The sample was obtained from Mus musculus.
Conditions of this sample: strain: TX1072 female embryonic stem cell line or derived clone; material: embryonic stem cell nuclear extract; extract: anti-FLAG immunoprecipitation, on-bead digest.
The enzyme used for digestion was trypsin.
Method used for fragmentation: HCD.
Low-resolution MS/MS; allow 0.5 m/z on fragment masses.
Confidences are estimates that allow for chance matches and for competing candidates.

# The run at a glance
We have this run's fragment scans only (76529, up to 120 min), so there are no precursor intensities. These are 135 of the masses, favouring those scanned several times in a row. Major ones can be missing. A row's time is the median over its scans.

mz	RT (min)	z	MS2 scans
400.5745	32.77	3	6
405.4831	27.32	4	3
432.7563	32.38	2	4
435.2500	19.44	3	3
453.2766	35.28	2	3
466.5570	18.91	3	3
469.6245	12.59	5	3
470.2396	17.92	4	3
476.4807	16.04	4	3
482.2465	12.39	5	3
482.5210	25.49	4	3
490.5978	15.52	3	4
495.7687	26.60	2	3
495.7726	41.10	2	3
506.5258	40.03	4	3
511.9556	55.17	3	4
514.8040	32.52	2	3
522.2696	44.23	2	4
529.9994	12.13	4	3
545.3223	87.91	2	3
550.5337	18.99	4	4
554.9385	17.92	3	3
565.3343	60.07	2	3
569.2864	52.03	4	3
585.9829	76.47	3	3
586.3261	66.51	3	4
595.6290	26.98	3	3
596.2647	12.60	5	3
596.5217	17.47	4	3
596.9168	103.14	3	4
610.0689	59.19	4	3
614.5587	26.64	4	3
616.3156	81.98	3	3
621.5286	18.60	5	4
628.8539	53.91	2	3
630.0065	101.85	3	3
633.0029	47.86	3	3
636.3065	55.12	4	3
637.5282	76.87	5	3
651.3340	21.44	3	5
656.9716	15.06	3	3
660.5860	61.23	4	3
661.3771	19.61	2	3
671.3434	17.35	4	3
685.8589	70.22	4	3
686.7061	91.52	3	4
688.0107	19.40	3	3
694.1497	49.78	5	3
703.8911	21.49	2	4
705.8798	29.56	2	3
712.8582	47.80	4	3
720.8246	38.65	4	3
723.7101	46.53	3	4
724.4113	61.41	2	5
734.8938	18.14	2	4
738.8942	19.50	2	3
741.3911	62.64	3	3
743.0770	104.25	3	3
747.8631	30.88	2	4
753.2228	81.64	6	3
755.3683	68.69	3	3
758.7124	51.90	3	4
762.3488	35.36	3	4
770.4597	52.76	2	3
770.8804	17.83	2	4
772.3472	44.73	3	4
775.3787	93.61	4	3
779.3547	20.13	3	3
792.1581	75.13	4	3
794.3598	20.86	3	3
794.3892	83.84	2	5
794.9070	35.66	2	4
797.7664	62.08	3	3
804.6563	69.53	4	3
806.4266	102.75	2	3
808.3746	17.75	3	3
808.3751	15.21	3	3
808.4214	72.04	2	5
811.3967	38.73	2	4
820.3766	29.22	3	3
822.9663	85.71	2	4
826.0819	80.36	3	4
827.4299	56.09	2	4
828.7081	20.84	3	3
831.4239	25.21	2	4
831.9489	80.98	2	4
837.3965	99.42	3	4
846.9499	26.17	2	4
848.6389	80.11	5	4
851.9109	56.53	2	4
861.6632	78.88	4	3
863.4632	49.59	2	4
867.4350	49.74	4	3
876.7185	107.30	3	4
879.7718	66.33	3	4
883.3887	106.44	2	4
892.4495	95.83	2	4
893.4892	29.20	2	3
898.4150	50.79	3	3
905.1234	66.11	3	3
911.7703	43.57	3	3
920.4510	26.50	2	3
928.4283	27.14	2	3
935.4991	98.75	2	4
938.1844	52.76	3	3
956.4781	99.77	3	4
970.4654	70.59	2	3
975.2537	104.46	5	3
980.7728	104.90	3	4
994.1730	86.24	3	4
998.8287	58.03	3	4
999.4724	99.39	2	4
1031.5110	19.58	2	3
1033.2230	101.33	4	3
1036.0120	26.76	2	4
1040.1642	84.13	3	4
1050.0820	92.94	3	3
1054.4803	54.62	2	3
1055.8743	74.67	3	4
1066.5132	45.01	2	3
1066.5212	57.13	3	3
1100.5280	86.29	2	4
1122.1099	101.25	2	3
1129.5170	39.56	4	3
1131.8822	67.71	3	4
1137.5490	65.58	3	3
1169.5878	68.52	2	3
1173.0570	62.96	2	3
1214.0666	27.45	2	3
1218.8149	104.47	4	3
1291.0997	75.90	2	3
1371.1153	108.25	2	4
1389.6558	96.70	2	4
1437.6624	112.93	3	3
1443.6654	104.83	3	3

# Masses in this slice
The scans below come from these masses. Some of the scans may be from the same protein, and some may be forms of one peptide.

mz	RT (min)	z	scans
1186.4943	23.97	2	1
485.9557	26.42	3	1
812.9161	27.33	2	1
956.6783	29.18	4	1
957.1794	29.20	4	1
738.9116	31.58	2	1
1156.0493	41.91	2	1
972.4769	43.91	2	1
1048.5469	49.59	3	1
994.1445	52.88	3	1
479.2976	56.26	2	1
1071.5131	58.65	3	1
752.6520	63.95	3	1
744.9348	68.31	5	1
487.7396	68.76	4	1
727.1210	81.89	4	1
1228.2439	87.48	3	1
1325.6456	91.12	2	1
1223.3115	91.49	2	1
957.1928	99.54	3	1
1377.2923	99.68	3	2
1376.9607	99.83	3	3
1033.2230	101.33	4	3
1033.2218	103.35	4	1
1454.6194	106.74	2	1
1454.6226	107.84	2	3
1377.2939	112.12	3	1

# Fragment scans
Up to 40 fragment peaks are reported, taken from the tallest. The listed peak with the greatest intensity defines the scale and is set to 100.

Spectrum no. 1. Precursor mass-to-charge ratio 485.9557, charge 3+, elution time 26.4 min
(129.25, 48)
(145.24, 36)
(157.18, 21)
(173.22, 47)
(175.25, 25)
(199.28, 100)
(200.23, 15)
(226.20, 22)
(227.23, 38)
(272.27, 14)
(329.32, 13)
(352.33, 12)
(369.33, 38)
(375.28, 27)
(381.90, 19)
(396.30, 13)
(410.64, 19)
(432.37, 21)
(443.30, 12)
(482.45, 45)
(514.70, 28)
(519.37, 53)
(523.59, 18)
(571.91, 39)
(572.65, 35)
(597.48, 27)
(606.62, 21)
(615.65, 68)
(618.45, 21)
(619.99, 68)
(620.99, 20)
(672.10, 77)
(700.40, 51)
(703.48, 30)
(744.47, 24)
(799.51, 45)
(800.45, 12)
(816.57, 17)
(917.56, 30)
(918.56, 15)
Leading candidate: LISPQTLSIKNNK, probability 99%
Assigned peaks: {"y1-H2O": 129.25, "a2": 199.28, "b2": 227.23, "y6 2+": 352.33, "y3": 375.28, "y10 3+": 381.90, "y11 3+": 410.64, "y9 2+": 523.59, "y10 2+": 571.91, "y11-H2O 2+": 606.62, "y11 2+": 615.65, "y12 2+": 672.10, "y6": 703.48, "y7": 816.57, "y8": 917.56, "y8 M+1": 918.56}

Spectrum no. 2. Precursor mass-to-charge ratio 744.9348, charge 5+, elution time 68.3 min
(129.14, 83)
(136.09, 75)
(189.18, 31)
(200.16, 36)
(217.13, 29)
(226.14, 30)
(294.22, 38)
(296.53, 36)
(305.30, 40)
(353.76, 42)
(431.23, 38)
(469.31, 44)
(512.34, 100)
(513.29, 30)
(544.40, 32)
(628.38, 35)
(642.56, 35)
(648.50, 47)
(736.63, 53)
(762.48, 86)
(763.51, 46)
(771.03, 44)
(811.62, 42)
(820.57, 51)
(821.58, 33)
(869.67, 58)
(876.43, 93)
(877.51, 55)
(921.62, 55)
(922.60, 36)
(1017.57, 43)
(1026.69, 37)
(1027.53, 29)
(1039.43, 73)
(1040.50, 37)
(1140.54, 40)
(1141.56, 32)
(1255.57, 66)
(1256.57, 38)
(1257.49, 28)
Leading candidate: AKSPQPPVEEEDEHFDDTVVCLDTYNCDLHFK, probability 90%
Assigned peaks: {"y1-H2O": 129.14, "Imm-Y": 136.09, "b2": 200.16, "y2": 294.22, "b6 2+": 305.30, "b7 2+": 353.76, "y3": 431.23, "b5": 512.34, "b5 M+1": 513.29, "y4": 544.40, "y10 2+": 628.38, "y6": 762.48, "y6 M+1": 763.51, "y7": 876.43, "y7 M+1": 877.51, "b18 2+": 1026.69, "y8": 1039.43, "y8 M+1": 1040.50, "y9": 1140.54, "y9 M+1": 1141.56, "y10": 1255.57, "y10 M+1": 1256.57}

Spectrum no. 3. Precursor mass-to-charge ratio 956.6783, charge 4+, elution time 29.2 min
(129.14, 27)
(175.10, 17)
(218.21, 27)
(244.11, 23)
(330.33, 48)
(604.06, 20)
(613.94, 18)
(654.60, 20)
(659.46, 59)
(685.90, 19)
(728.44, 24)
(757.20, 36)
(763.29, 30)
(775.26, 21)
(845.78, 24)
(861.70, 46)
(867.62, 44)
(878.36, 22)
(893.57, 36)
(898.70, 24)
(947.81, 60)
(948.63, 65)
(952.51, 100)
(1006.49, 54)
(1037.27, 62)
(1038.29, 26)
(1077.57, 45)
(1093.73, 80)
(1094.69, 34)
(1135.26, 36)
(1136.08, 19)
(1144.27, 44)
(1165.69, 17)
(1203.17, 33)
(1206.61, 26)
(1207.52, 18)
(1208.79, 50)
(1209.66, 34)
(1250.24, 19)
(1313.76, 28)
Leading candidate: SNEDNAKELENRPQENTCITETTEACEDPKSEAK, probability 90%
Assigned peaks: {"y1-H2O": 129.14, "y2": 218.21, "y6 2+": 330.33, "y11 2+": 604.06, "y12 2+": 654.60, "y6": 659.46, "b20 3+": 763.29, "b15 2+": 878.36, "precursor-H2O 4+": 952.51, "y9": 1006.49, "b18 2+": 1037.27, "y10": 1077.57, "b19 2+": 1093.73, "b20-H2O 2+": 1135.26, "b20 2+": 1144.27, "y31 3+": 1165.69, "b32 3+": 1203.17, "y11": 1206.61, "y11 M+1": 1207.52, "b21 2+": 1208.79, "b22-H2O 2+": 1250.24}

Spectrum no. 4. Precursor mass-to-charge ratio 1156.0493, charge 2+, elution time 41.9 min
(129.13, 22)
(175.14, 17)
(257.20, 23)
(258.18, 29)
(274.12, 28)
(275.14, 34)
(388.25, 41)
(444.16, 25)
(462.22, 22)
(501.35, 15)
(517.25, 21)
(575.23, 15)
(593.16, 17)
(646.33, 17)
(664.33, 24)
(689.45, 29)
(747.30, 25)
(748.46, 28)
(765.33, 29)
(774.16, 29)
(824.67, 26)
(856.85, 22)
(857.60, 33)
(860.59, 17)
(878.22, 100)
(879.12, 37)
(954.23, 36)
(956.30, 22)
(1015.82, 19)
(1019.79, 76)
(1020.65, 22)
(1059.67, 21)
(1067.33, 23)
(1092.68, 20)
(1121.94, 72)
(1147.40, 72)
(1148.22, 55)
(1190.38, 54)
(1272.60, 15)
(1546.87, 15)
Leading candidate: SADMGMATPSSSVERDSTILQK, probability 90%
Assigned peaks: {"y1-H2O": 129.13, "y2-H2O": 257.20, "y2-NH3": 258.18, "b3": 274.12, "y2": 275.14, "y3": 388.25, "b5-H2O": 444.16, "b5": 462.22, "y4": 501.35, "b6-H2O": 575.23, "b6": 593.16, "b7-H2O": 646.33, "b7": 664.33, "y6": 689.45, "b8-H2O": 747.30, "b8": 765.33, "y14 2+": 774.16, "y15 2+": 824.67, "y18 2+": 954.23, "y19 2+": 1019.79, "precursor-H2O 2+": 1147.40, "y14": 1546.87}

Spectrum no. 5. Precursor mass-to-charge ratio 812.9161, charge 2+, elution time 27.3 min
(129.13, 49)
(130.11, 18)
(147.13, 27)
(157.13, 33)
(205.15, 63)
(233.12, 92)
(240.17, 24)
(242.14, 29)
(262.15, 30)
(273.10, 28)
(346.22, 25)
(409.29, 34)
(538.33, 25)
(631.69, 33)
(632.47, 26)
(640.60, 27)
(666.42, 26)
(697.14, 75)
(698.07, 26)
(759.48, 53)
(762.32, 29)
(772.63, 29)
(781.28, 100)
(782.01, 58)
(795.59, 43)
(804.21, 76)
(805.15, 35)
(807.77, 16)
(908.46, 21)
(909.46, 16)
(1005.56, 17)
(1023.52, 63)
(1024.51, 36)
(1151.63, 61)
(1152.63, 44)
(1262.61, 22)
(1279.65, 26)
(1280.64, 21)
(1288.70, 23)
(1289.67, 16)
Leading candidate: TMIQKDLEKEFDK, probability 99%
Assigned peaks: {"y1-H2O": 129.13, "y1": 147.13, "a2": 205.15, "b2": 233.12, "y2": 262.15, "b3": 346.22, "y3": 409.29, "y4": 538.33, "y10 2+": 640.60, "y5": 666.42, "y11 2+": 697.14, "y12 2+": 762.32, "y6": 795.59, "precursor-H2O 2+": 804.21, "y7": 908.46, "y8-H2O": 1005.56, "y8": 1023.52, "y8 M+1": 1024.51, "y9": 1151.63, "y9 M+1": 1152.63, "y10-NH3": 1262.61, "y10": 1279.65, "y10 M+1": 1280.64}

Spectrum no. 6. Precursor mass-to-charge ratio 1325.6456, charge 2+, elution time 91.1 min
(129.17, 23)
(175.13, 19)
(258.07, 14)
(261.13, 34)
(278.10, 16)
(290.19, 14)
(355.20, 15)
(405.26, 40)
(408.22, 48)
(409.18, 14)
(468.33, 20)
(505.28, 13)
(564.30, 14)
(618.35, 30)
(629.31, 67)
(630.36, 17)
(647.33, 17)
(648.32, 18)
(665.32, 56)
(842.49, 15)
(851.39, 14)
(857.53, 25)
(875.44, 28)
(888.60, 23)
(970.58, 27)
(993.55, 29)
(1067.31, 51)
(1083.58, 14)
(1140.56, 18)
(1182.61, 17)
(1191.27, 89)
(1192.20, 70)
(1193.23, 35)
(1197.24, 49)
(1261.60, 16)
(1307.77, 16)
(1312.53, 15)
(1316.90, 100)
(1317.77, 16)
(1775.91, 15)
Leading candidate: EKPYFPIPEDCTFIQNVPLEDR, probability 99%
Assigned peaks: {"y1": 175.13, "b2": 258.07, "y2": 290.19, "b3": 355.20, "y5": 629.31, "y5 M+1": 630.36, "b5-H2O": 647.33, "b5-NH3": 648.32, "b5": 665.32, "y7": 842.49, "b7-H2O": 857.53, "b7": 875.44, "y15 2+": 888.60, "y8": 970.58, "y17 2+": 993.55, "y18 2+": 1067.31, "y9 or b9-H2O": 1083.58, "y20 2+": 1197.24, "y21 2+": 1261.60, "precursor-H2O 2+": 1316.90, "y15": 1775.91}

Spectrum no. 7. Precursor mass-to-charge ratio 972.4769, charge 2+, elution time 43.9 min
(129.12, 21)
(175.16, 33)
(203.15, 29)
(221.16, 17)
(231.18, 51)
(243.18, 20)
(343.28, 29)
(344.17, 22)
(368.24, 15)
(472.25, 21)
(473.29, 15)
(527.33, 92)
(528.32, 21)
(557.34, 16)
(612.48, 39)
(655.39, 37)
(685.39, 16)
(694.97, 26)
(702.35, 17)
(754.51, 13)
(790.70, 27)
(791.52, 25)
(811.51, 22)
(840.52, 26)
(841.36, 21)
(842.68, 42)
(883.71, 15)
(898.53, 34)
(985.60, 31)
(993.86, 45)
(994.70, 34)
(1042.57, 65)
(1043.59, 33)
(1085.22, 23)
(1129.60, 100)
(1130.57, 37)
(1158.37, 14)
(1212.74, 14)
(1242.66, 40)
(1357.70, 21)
Leading candidate: MVIENDLSGSSGVQPSPAR, probability 99%
Assigned peaks: {"y1": 175.16, "a2": 203.15, "b2": 231.18, "y3": 343.28, "b4": 473.29, "y5": 527.33, "y5 M+1": 528.32, "y6": 655.39, "b6-NH3": 685.39, "b6": 702.35, "y7": 754.51, "y8": 811.51, "y9": 898.53, "y10": 985.60, "y11": 1042.57, "y11 M+1": 1043.59, "y12": 1129.60, "y12 M+1": 1130.57, "y13": 1242.66, "y14": 1357.70}

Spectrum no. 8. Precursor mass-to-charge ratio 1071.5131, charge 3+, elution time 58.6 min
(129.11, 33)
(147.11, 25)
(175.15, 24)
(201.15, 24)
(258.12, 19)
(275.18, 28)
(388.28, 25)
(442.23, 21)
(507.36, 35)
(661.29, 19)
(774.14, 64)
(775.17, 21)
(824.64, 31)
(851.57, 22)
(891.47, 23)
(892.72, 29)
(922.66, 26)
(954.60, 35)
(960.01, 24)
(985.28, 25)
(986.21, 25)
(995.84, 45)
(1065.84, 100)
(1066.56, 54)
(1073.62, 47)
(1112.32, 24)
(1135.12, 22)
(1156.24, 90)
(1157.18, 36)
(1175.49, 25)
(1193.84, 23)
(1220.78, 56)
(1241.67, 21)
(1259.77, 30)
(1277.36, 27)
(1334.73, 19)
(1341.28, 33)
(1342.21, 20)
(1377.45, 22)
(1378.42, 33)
Compared with scan 4, the neutral mass is about 901.43 Da heavier. Recurring here: scan 4's y2, y3 and y15 2+. Shifted by that mass: scan 4's b3 to 1175.49 (b11 here).
Leading candidate: DLTESDLKSADMGMATPSSSVERDSTILQK, probability 90%
Assigned peaks: {"y1-H2O": 129.11, "y1": 147.11, "a2": 201.15, "y2-NH3": 258.12, "y2": 275.18, "y3": 388.28, "b6": 661.29, "y15 2+": 824.64, "y28 3+": 995.84, "precursor-H2O 3+": 1065.84, "y21 2+": 1112.32, "y22 2+": 1156.24, "b11": 1175.49, "y26 2+": 1377.45}

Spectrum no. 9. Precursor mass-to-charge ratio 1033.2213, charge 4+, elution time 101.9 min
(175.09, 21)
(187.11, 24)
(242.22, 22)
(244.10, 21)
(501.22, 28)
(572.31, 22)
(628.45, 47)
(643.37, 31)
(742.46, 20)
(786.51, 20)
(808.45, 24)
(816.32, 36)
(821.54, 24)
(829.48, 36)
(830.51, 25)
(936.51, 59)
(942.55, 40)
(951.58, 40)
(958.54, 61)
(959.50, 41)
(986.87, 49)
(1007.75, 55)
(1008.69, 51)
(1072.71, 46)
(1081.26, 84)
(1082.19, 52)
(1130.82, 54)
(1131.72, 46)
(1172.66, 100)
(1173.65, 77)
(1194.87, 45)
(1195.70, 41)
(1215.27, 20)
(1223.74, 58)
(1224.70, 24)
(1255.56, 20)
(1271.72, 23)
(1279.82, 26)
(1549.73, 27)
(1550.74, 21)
Leading candidate: DQGSRHDSEQDNSDN[+0.9840]NTIFVQGLGENVTIESVADYFK, probability 30%; DQGSRHDSEQDNSDNN[+0.9840]TIFVQGLGENVTIESVADYFK, probability 20%; DQGSRHDSEQDN[+0.9840]SDNNTIFVQGLGENVTIESVADYFK, probability 20%; DQGSRHDSEQ[+0.9840]DNSDNNTIFVQGLGENVTIESVADYFK, probability 10%; something else, probability 20%
Localization is not certain.
Assigned peaks (top candidate): {"b2": 244.10, "y4": 572.31, "b11 2+": 628.45, "y5": 643.37, "y6": 742.46, "b14 2+ or y14 2+": 786.51, "b22 3+": 816.32, "y7": 829.48, "y7 M+1": 830.51, "b17 2+": 951.58, "y8": 958.54, "y8 M+1": 959.50, "b27 3+": 986.87, "b18 2+": 1007.75, "b19-H2O 2+": 1072.71, "b19 2+": 1081.26, "y10": 1172.66, "y10 M+1": 1173.65, "b21 2+": 1194.87, "b22 2+": 1223.74, "b11": 1255.56, "y11": 1271.72, "b35 3+ or b23 2+": 1279.82}

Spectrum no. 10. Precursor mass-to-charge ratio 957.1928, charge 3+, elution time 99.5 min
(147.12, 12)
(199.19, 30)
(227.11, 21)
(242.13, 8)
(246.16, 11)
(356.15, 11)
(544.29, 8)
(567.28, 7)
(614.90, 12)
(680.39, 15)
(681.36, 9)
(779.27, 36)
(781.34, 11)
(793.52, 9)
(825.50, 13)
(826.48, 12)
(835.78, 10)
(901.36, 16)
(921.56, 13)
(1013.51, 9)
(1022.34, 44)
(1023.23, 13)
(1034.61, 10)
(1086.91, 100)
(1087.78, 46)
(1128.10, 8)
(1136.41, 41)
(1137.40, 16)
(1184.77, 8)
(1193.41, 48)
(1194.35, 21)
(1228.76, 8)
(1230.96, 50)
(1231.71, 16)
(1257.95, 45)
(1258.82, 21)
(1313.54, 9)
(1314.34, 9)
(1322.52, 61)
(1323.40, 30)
Leading candidate: LLEENVEQNMIGRLPVLQLTIQYR, probability 99%
Assigned peaks: {"a2": 199.19, "b2": 227.11, "b3": 356.15, "y9 2+": 567.28, "y5": 680.39, "y13 2+": 779.27, "y6": 793.52, "y14 2+": 835.78, "y15 2+": 901.36, "y7": 921.56, "y17 2+": 1022.34, "y8": 1034.61, "y18 2+": 1086.91, "y19-NH3 2+": 1128.10, "y19 2+": 1136.41, "y20 2+": 1193.41, "y10": 1230.96, "y21 2+": 1257.95, "y22 2+": 1322.52}

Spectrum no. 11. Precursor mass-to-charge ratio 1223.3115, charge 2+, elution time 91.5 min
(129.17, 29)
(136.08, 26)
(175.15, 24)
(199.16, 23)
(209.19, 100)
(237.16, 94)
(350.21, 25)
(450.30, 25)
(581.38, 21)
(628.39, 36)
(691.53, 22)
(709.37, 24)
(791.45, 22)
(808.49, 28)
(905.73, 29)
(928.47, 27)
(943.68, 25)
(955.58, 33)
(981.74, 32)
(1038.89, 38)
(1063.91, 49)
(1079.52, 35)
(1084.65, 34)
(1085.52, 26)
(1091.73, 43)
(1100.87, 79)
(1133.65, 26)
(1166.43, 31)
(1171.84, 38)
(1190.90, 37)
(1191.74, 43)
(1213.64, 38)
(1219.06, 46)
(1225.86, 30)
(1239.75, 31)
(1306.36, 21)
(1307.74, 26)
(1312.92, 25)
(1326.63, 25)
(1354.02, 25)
Leading candidate: not identified

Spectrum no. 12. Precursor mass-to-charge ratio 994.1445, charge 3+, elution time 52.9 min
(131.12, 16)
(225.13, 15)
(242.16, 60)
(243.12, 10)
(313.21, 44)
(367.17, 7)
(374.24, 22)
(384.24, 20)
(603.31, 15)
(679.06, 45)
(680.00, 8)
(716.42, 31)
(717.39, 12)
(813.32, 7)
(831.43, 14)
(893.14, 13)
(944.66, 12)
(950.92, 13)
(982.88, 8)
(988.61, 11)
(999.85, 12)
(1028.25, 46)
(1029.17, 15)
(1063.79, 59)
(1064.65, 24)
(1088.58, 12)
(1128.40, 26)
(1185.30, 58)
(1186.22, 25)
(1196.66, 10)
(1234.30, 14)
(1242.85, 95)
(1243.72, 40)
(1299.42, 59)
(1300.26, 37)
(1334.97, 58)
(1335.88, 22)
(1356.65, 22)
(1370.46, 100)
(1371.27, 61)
Leading candidate: LQAALDNEAGGRPAMEPGNGSLDLGGDAAGR, probability 99%
Assigned peaks: {"b2-NH3": 225.13, "b2": 242.16, "b3": 313.21, "b4-NH3": 367.17, "y4": 374.24, "b4": 384.24, "y7": 603.31, "y15 2+": 679.06, "y8": 716.42, "y8 M+1": 717.39, "y9": 831.43, "y19 2+": 893.14, "y10": 944.66, "y21 2+": 999.85, "y22 2+": 1028.25, "y23 2+": 1063.79, "y12": 1088.58, "y24 2+": 1128.40, "y25 2+": 1185.30, "b12": 1196.66, "y26 2+": 1242.85, "y27 2+": 1299.42, "y28 2+": 1334.97, "y15": 1356.65, "y29 2+": 1370.46}

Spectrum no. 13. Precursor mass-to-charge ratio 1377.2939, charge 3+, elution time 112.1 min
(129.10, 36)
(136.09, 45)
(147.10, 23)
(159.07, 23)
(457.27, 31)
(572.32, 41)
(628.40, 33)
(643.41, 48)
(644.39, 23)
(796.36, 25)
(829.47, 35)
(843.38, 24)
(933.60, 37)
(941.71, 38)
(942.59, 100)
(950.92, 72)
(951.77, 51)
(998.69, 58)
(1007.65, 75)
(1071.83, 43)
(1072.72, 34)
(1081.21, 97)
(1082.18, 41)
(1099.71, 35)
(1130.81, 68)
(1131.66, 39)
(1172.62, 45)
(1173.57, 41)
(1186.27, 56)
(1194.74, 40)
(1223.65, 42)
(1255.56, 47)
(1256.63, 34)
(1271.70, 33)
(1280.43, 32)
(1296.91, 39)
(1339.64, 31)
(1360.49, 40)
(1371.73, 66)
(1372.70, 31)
Leading candidate: DQGSRHDSEQDNSDNNTIFVQGLGENVTIESVADYFK via the M+1 peak, probability 85%; something else, probability 15%
Assigned peaks: {"y1-H2O": 129.10, "Imm-Y": 136.09, "y1": 147.10, "y3": 457.27, "y4": 572.32, "b11 2+": 628.40, "y5": 643.41, "y5 M+1": 644.39, "b7": 796.36, "y7": 829.47, "b15 2+": 843.38, "b17 2+": 950.92, "b18 2+": 1007.65, "b19 2+": 1081.21, "b20 2+": 1130.81, "y10": 1172.62, "y10 M+1": 1173.57, "b21 2+": 1194.74, "b11": 1255.56, "b11 M+1": 1256.63, "y11": 1271.70}

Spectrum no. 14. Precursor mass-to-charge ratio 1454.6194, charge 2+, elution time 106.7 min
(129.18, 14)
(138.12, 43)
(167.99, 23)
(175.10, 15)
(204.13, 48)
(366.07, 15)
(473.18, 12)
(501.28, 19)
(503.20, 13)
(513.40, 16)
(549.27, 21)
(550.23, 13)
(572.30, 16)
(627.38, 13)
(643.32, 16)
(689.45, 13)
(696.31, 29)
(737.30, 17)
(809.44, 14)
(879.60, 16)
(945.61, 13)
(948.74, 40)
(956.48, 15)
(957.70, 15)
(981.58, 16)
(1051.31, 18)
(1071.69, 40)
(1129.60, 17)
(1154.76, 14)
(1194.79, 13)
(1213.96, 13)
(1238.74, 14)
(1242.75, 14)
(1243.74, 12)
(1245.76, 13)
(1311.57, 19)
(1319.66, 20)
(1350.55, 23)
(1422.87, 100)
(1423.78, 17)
Leading candidate: [+42.0106]-M[+15.9949]EDSMDMDMSPLRPQNYLFGCELK, probability 45%; [+42.0106]-MEDSM[+15.9949]DMDMSPLRPQNYLFGCELK, probability 25%; [+42.0106]-MEDSMDMDM[+15.9949]SPLRPQNYLFGCELK, probability 15%; [+42.0106]-MEDSMDM[+15.9949]DMSPLRPQNYLFGCELK, probability 5%
Localization is not certain.
Assigned peaks (top candidate): {"y1-H2O": 129.18, "b4-H2O": 503.20, "y5": 549.27, "y6": 696.31, "y7": 809.44, "y16 2+": 948.74, "y18 2+": 1071.69, "y20 2+": 1194.79, "y11": 1311.57}

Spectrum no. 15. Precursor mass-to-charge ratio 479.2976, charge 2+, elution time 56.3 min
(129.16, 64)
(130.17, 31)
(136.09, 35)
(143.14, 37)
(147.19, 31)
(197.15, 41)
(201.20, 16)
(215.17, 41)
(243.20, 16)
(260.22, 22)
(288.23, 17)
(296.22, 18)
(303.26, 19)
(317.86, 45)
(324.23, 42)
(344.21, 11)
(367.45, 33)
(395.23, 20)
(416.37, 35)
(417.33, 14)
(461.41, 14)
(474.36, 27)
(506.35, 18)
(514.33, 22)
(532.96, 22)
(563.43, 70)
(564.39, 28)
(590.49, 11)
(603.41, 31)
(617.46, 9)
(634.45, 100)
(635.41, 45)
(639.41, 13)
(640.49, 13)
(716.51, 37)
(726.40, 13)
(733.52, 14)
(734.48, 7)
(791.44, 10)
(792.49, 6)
Leading candidate: [-17.0265]-QLVAFIRK, probability 99%
Assigned peaks: {"y1-H2O": 129.16, "y1": 147.19, "a2": 197.15, "a3": 296.22, "y2": 303.26, "y5 2+": 317.86, "b3": 324.23, "y6 2+": 367.45, "b4": 395.23, "y3": 416.37, "a5": 514.33, "y4": 563.43, "y4 M+1": 564.39, "y5-NH3": 617.46, "y5": 634.45, "y5 M+1": 635.41, "y6": 733.52, "y6 M+1": 734.48}

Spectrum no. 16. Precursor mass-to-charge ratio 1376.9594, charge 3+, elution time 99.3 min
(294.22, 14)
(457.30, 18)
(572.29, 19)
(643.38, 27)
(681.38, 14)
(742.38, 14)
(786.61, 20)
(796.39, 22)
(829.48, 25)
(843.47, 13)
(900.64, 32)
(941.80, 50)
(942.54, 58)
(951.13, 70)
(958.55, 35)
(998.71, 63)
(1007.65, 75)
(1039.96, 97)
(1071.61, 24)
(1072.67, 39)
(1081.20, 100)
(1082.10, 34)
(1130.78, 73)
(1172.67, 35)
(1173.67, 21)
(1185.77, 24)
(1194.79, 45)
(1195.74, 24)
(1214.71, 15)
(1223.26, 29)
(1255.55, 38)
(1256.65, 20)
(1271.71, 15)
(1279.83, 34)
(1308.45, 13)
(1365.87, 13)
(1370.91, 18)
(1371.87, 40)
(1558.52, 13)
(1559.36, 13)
Leading candidate: DQGSRHDSEQDNSDNNTIFVQGLGENVTIESVADYFK, probability 99%
Assigned peaks: {"y2": 294.22, "y3": 457.30, "y4": 572.29, "y5": 643.38, "b6": 681.38, "y6": 742.38, "b14 2+ or y14 2+": 786.61, "b7": 796.39, "y7": 829.48, "b16 2+": 900.64, "b17 2+": 951.13, "y8": 958.55, "b18-H2O 2+": 998.71, "b18 2+": 1007.65, "y9": 1071.61, "b19 2+": 1081.20, "b20 2+": 1130.78, "y10": 1172.67, "y10 M+1": 1173.67, "b21-H2O 2+": 1185.77, "b21 2+": 1194.79, "b22 2+": 1223.26, "b11": 1255.55, "b11 M+1": 1256.65, "y11": 1271.71, "y23 2+ or b23 2+": 1279.83, "b24 2+": 1308.45, "y28 2+": 1559.36}

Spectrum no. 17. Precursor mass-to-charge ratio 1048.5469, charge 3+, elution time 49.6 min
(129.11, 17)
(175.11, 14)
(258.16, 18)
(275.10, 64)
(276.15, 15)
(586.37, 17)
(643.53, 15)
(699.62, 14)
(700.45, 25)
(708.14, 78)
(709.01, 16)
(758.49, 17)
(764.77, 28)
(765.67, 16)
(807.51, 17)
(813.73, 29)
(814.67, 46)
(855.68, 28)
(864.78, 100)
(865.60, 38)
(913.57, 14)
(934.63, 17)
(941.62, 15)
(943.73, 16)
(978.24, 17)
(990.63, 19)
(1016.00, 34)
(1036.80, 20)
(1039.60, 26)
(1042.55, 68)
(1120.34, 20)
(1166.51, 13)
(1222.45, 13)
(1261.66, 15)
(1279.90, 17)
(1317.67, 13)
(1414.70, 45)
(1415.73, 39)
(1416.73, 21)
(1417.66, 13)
Leading candidate: HHWSDAKKPVVLEVTPGGFDQINPVTNR via the M+2 peak, probability 99%
Assigned peaks: {"y1": 175.11, "b2": 275.10, "y5": 586.37, "b11 2+": 643.53, "y6": 700.45, "y13 2+": 708.14, "y14 2+": 758.49, "b13 2+": 764.77, "y7 or b14 2+": 813.73, "b15-H2O 2+": 855.68, "b15 2+": 864.78, "y8 or b17 2+": 941.62, "b8": 990.63, "y9-NH3": 1039.60, "y12": 1317.67, "y13": 1414.70, "y13 M+1": 1415.73}

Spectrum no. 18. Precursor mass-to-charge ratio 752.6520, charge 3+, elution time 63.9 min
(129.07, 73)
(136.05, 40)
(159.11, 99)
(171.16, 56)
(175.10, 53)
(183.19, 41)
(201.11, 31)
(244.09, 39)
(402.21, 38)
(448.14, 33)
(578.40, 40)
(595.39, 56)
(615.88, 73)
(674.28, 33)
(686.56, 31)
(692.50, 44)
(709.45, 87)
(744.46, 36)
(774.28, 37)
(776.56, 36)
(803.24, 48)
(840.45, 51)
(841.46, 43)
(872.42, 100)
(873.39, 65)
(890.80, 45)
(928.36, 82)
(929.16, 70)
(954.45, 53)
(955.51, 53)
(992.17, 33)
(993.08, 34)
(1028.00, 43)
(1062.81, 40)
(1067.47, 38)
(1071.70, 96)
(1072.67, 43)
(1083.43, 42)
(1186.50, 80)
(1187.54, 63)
Leading candidate: AGDWKCPNPTCENMNFSWR, probability 99%
Assigned peaks: {"b2": 129.07, "Imm-W": 159.11, "y1": 175.10, "b3": 244.09, "y3": 448.14, "y4": 595.39, "y5": 709.45, "b14 2+": 774.28, "y6": 840.45, "b8": 872.42, "b8 M+1": 873.39, "y7": 954.45, "y8": 1083.43, "y9": 1186.50, "y9 M+1": 1187.54}

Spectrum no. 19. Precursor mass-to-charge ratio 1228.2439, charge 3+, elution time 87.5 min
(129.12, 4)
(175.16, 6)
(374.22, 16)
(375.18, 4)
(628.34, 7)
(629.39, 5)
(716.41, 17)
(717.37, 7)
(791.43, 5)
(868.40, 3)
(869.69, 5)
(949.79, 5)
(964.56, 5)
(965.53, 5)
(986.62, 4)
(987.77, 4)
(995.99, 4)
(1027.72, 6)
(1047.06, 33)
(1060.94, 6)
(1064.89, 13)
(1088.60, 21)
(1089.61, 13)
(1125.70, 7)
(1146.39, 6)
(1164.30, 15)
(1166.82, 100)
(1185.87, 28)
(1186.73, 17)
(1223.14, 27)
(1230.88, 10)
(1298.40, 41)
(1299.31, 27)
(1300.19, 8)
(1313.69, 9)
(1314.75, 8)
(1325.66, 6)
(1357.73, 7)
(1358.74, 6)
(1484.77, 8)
Compared with scan 12, the neutral mass is about 702.30 Da heavier. Recurring here: that scan's y4, y8 and y12.
Leading candidate: ADLMDRLQAALDNEAGGRPAMEPGN[+0.9840]GSLDLGGDAAGR, probability 55%; something else, probability 45%
Assigned peaks: {"y1": 175.16, "y4": 374.22, "y4 M+1": 375.18, "y8": 716.41, "y8 M+1": 717.37, "b18 2+": 949.79, "a9": 986.62, "y12": 1088.60, "y12 M+1": 1089.61, "y25 2+": 1185.87, "b25 2+": 1298.40, "b12": 1313.69, "b12 M+1": 1314.75, "y15": 1357.73, "y15 M+1": 1358.74}

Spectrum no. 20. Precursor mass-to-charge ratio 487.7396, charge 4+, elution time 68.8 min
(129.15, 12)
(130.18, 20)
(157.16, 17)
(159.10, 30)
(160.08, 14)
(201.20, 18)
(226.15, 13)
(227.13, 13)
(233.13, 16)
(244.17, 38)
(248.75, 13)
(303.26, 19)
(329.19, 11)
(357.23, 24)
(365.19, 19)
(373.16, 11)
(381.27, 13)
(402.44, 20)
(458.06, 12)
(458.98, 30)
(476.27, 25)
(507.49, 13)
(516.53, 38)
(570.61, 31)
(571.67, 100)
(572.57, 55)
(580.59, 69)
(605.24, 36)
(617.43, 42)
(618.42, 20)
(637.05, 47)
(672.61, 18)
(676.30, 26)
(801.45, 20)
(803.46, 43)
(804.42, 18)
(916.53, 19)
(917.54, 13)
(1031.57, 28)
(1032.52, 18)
Leading candidate: MTDQEAIQDLWQWRK, probability 99%
Assigned peaks: {"y1-H2O": 129.15, "y1-NH3": 130.18, "Imm-W": 159.10, "b2": 233.13, "y2": 303.26, "y5 2+": 402.44, "y6 2+ or b8 2+": 458.98, "b4": 476.27, "y7 2+": 516.53, "y8 2+": 580.59, "b5": 605.24, "y4": 617.43, "y4 M+1": 618.42, "y9 2+": 637.05, "y10 2+": 672.61, "b6": 676.30, "y5": 803.46, "y5 M+1": 804.42, "y6": 916.53, "y6 M+1": 917.54, "y7": 1031.57}

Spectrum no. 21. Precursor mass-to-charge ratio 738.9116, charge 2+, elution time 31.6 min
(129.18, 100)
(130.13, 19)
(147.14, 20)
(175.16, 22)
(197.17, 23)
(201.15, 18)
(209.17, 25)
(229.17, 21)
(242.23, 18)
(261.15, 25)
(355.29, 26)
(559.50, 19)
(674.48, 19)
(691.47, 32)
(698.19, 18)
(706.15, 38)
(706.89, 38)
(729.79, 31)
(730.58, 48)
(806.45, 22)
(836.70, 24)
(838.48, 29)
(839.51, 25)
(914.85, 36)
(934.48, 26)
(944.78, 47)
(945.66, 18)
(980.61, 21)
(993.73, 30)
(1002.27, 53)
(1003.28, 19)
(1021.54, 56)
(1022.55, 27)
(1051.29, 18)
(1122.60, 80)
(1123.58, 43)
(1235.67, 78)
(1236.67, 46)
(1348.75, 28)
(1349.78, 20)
Leading candidate: KLLTSQDLQFQR, probability 99%
Assigned peaks: {"y1": 175.16, "b2": 242.23, "b3": 355.29, "y5-NH3": 674.48, "y5": 691.47, "precursor-H2O 2+": 729.79, "y6": 806.45, "y7": 934.48, "y8": 1021.54, "y8 M+1": 1022.55, "y9": 1122.60, "y9 M+1": 1123.58, "y10": 1235.67, "y10 M+1": 1236.67, "y11": 1348.75, "y11 M+1": 1349.78}

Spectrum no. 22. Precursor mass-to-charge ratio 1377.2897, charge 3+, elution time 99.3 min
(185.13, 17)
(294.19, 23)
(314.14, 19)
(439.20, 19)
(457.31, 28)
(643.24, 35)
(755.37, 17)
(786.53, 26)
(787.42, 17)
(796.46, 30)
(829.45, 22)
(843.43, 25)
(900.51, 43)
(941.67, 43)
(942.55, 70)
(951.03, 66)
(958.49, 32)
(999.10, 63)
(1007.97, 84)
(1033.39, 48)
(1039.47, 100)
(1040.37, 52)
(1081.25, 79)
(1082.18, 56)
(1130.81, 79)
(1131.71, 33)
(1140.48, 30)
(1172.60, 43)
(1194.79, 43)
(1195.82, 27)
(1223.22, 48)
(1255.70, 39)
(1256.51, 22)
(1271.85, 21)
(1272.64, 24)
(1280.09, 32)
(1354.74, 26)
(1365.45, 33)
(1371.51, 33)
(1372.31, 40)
Leading candidate: DQGSRHDSEQDNSDNN[+0.9840]TIFVQGLGENVTIESVADYFK, probability 35%; DQGSRHDSEQDNSDN[+0.9840]NTIFVQGLGENVTIESVADYFK, probability 25%; DQGSRHDSEQDN[+0.9840]SDNNTIFVQGLGENVTIESVADYFK, probability 10%; DQGSRHDSEQ[+0.9840]DNSDNNTIFVQGLGENVTIESVADYFK, probability 10%; something else, probability 20%
Localization is not certain.
Assigned peaks (top candidate): {"y2": 294.19, "y3-H2O": 439.20, "y3": 457.31, "y5": 643.24, "b14 2+ or y14 2+": 786.53, "b7": 796.46, "y7": 829.45, "y8": 958.49, "b18-H2O 2+": 999.10, "b18 2+": 1007.97, "b19 2+": 1081.25, "b20 2+": 1130.81, "b10": 1140.48, "y10": 1172.60, "b21 2+": 1194.79, "y22 2+": 1223.22, "b11": 1255.70, "b11 M+1": 1256.51, "b23 2+ or y23 2+": 1280.09, "precursor-H2O 3+": 1371.51}

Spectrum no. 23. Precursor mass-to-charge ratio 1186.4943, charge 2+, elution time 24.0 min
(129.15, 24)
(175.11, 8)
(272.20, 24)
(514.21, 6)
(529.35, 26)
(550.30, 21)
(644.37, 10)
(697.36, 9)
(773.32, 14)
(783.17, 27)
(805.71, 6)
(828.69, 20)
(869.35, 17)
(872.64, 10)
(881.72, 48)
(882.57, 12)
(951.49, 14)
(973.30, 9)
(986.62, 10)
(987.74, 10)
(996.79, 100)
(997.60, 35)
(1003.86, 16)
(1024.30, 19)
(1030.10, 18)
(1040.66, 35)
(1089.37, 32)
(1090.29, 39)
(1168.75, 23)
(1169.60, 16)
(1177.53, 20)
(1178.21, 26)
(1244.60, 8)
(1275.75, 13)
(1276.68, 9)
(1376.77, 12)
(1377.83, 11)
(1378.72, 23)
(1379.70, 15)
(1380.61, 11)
Leading candidate: YEKEFGDGSDENEVEDQEPR, probability 99%
Assigned peaks: {"y1": 175.11, "y2": 272.20, "y4": 529.35, "b4": 550.30, "y5": 644.37, "b5": 697.36, "y6": 773.32, "b7": 869.35, "b17 2+": 986.62, "y18 2+": 1040.66, "precursor-H2O 2+": 1177.53, "y10": 1244.60}

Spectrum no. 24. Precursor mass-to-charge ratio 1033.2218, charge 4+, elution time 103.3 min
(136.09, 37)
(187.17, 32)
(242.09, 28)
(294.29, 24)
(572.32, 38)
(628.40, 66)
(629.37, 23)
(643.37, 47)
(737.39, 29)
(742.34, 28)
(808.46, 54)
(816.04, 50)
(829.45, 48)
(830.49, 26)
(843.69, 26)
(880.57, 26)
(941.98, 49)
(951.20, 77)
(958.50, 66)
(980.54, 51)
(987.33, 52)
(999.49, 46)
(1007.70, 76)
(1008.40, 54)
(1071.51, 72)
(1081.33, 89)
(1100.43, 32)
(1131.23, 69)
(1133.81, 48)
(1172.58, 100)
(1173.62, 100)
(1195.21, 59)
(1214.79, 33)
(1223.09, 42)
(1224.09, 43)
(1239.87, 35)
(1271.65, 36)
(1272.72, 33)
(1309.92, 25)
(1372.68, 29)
Leading candidate: DQGSRHDSEQDNSDN[+0.9840]NTIFVQGLGENVTIESVADYFK, probability 25%; DQGSRHDSEQDN[+0.9840]SDNNTIFVQGLGENVTIESVADYFK, probability 20%; DQGSRHDSEQDNSDNNTIFVQGLGENVTIESVADYFK via the M+1 peak, probability 15%; DQ[+0.9840]GSRHDSEQDNSDNNTIFVQGLGENVTIESVADYFK, probability 15%; something else, probability 25%
Assigned peaks (top candidate): {"Imm-Y": 136.09, "y2": 294.29, "y4": 572.32, "b11 2+": 628.40, "y5": 643.37, "y6": 742.34, "b22 3+": 816.04, "y7": 829.45, "y7 M+1": 830.49, "y8": 958.50, "b18 2+": 1007.70, "y9": 1071.51, "b19 2+": 1081.33, "b20 2+": 1131.23, "y10": 1172.58, "b21 2+": 1195.21, "y22 2+": 1223.09, "y11": 1271.65, "y11 M+1": 1272.72}

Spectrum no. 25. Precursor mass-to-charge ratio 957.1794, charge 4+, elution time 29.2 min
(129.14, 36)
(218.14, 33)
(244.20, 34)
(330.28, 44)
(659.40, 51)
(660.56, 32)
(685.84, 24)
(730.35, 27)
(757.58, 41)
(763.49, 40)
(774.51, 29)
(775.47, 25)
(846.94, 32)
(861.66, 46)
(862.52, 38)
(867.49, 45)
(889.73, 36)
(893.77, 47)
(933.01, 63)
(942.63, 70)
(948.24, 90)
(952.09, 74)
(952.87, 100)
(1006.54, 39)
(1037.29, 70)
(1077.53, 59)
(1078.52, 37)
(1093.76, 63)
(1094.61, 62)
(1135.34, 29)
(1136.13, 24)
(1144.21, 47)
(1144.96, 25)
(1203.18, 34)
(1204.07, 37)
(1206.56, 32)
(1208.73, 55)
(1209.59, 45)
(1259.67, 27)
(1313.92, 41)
Leading candidate: SNEDNAKELENRPQENTCITETTEACEDPKSEAK via the M+2 peak, probability 60%; SN[+0.9840]EDNAKELENRPQENTCITETTEACEDPKSEAK via the M+1 peak, probability 15%; SNEDN[+0.9840]AKELENRPQENTCITETTEACEDPKSEAK via the M+1 peak, probability 5%; something else, probability 20%
The extra dalton could be deamidation or an isotope peak.
Assigned peaks (top candidate): {"y1-H2O": 129.14, "y2": 218.14, "y6 2+ or y3-NH3": 330.28, "y6": 659.40, "b18-H2O 3+": 685.84, "y7": 774.51, "y9": 1006.54, "b18 2+": 1037.29, "y10": 1077.53, "y10 M+1": 1078.52, "b19 2+": 1093.76, "b20-H2O 2+": 1135.34, "b20 2+": 1144.21, "b32 3+": 1203.18, "y11": 1206.56, "b21 2+": 1208.73}

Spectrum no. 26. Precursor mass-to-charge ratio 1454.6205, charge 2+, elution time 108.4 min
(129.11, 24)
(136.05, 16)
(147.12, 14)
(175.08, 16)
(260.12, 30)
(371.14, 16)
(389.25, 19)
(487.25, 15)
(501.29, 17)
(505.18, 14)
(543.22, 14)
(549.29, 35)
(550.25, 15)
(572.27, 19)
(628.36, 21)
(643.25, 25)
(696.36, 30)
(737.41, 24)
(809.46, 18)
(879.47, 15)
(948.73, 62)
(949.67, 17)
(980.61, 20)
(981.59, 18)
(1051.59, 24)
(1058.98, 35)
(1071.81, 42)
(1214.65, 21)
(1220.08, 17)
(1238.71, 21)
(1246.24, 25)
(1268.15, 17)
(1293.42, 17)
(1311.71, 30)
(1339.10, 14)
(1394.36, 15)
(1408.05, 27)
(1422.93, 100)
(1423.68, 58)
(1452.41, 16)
Leading candidate: [+42.0106]-MEDSMDM[+15.9949]DMSPLRPQNYLFGCELK, probability 45%; [+42.0106]-MEDSM[+15.9949]DMDMSPLRPQNYLFGCELK, probability 25%; [+42.0106]-MEDSMDMDM[+15.9949]SPLRPQNYLFGCELK, probability 20%
Localization is not certain.
Assigned peaks (top candidate): {"y1-H2O": 129.11, "Imm-Y": 136.05, "y1": 147.12, "y2": 260.12, "y3": 389.25, "b4-H2O": 487.25, "b4": 505.18, "y5": 549.29, "y5 M+1": 550.25, "y6": 696.36, "y7": 809.46, "y16 2+": 948.73, "y10": 1214.65, "y21 2+": 1246.24, "y11": 1311.71}

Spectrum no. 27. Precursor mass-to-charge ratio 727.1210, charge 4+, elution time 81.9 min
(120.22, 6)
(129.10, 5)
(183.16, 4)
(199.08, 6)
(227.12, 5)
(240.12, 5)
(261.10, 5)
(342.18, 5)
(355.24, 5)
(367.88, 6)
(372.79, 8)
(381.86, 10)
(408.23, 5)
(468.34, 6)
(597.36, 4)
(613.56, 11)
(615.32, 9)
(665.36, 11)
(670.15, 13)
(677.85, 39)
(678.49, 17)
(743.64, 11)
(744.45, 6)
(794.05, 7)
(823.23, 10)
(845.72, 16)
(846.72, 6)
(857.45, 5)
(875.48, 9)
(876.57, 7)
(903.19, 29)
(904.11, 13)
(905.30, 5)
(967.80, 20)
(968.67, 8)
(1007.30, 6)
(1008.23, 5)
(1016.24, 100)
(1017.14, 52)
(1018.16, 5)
Compared with scan 6, the neutral mass is about 255.18 Da heavier. Shared peaks include that scan's b3, b5 and b7. Shifted by that mass, divided by the ion's charge: scan 6's y15 2+ to 1016.24 (y17 2+ here).
Leading candidate: EKPYFPIPEDCTFIQNVPLEDRVR, probability 99%
Assigned peaks: {"Imm-F": 120.22, "b2-H2O": 240.12, "b3": 355.24, "b6 2+": 381.86, "y10 2+": 613.56, "b5": 665.36, "y11 2+": 670.15, "y17 3+": 677.85, "y12 2+": 743.64, "y13 2+": 794.05, "y14 2+": 845.72, "b7-H2O": 857.45, "b7": 875.48, "y15 2+": 903.19, "y16 2+": 967.80, "y17 2+": 1016.24}

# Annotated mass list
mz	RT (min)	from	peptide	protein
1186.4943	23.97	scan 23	YEKEFGDGSDENEVEDQEPR	Dnajc21
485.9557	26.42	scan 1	LISPQTLSIKNNK	Setx
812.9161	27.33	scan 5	TMIQKDLEKEFDK	Setx
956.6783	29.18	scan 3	SNEDNAKELENRPQENTCITETTEACEDPKSEAK	Dnajc21
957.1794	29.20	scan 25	SNEDNAKELENRPQENTCITETTEACEDPKSEAK via the M+2 peak (uncertain)	Dnajc21, if the peptide is right
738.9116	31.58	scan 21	KLLTSQDLQFQR	Setx
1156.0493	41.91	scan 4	SADMGMATPSSSVERDSTILQK	Setx
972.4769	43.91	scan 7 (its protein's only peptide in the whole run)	MVIENDLSGSSGVQPSPAR	Dab2ip (rests on one peptide)
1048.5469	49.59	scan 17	HHWSDAKKPVVLEVTPGGFDQINPVTNR via the M+2 peak	Dnajc13
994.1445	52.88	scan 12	LQAALDNEAGGRPAMEPGNGSLDLGGDAAGR	Hnrnpu
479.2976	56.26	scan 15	[-17.0265]-QLVAFIRK	Dnajc21
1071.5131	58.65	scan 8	DLTESDLKSADMGMATPSSSVERDSTILQK	Setx
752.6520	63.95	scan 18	AGDWKCPNPTCENMNFSWR	Fus
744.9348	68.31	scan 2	AKSPQPPVEEEDEHFDDTVVCLDTYNCDLHFK	Hnrnpu
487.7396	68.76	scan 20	MTDQEAIQDLWQWRK	Npm1
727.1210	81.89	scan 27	EKPYFPIPEDCTFIQNVPLEDRVR	Hnrnpu
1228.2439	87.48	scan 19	ADLMDRLQAALDNEAGGRPAMEPGN[+0.9840]GSLDLGGDAAGR (uncertain)	Hnrnpu, if the peptide is right
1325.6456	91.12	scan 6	EKPYFPIPEDCTFIQNVPLEDR	Hnrnpu
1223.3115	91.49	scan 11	unknown	-
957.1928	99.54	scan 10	LLEENVEQNMIGRLPVLQLTIQYR	Setx
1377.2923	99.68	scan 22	DQGSRHDSEQDNSDNN[+0.9840]TIFVQGLGENVTIESVADYFK (only a guess)	Fus, if the peptide is right
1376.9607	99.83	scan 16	DQGSRHDSEQDNSDNNTIFVQGLGENVTIESVADYFK	Fus
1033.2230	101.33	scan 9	DQGSRHDSEQDNSDN[+0.9840]NTIFVQGLGENVTIESVADYFK (only a guess)	Fus, if the peptide is right
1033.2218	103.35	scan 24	DQGSRHDSEQDNSDN[+0.9840]NTIFVQGLGENVTIESVADYFK (only a guess)	Fus, if the peptide is right
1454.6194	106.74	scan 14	[+42.0106]-M[+15.9949]EDSMDMDMSPLRPQNYLFGCELK (site uncertain)	Npm1
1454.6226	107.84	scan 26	[+42.0106]-MEDSMDM[+15.9949]DMSPLRPQNYLFGCELK (site uncertain)	Npm1
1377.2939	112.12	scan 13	DQGSRHDSEQDNSDNNTIFVQGLGENVTIESVADYFK via the M+1 peak	Fus

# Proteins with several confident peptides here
- Scans 1, 4, 5, 8, 10 and 21: 6 peptides of Probable helicase senataxin (Setx, A2AKX3). These scans cover residues 1181-1210, 1316-1340, 2212-2235 and 2329-2341 of its 2646 residues.
- Scans 2, 6, 12 and 27: 4 peptides of Heterogeneous nuclear ribonucleoprotein U (Hnrnpu, Q8VEK3). These scans cover residues 38-68, 245-276 and 439-462 of its 800 residues. Scan 19 may belong here too.
- Scans 3, 15 and 23: 3 peptides of DnaJ homolog subfamily C member 21 (Dnajc21, E9Q8D0). These scans cover residues 205-212, 275-294 and 419-452 of its 531 residues. Scan 25 may belong here too.
- Scans 13, 16 and 18: 2 peptides of RNA-binding protein FUS (Fus, P56959). These scans cover residues 263-299 and 416-434 of its 518 residues. Scans 9, 22 and 24 may belong here too.
- Scans 14, 20 and 26: 2 peptides of Nucleophosmin (Npm1, Q61937). These scans cover residues 1-24 and 276-290 of its 292 residues.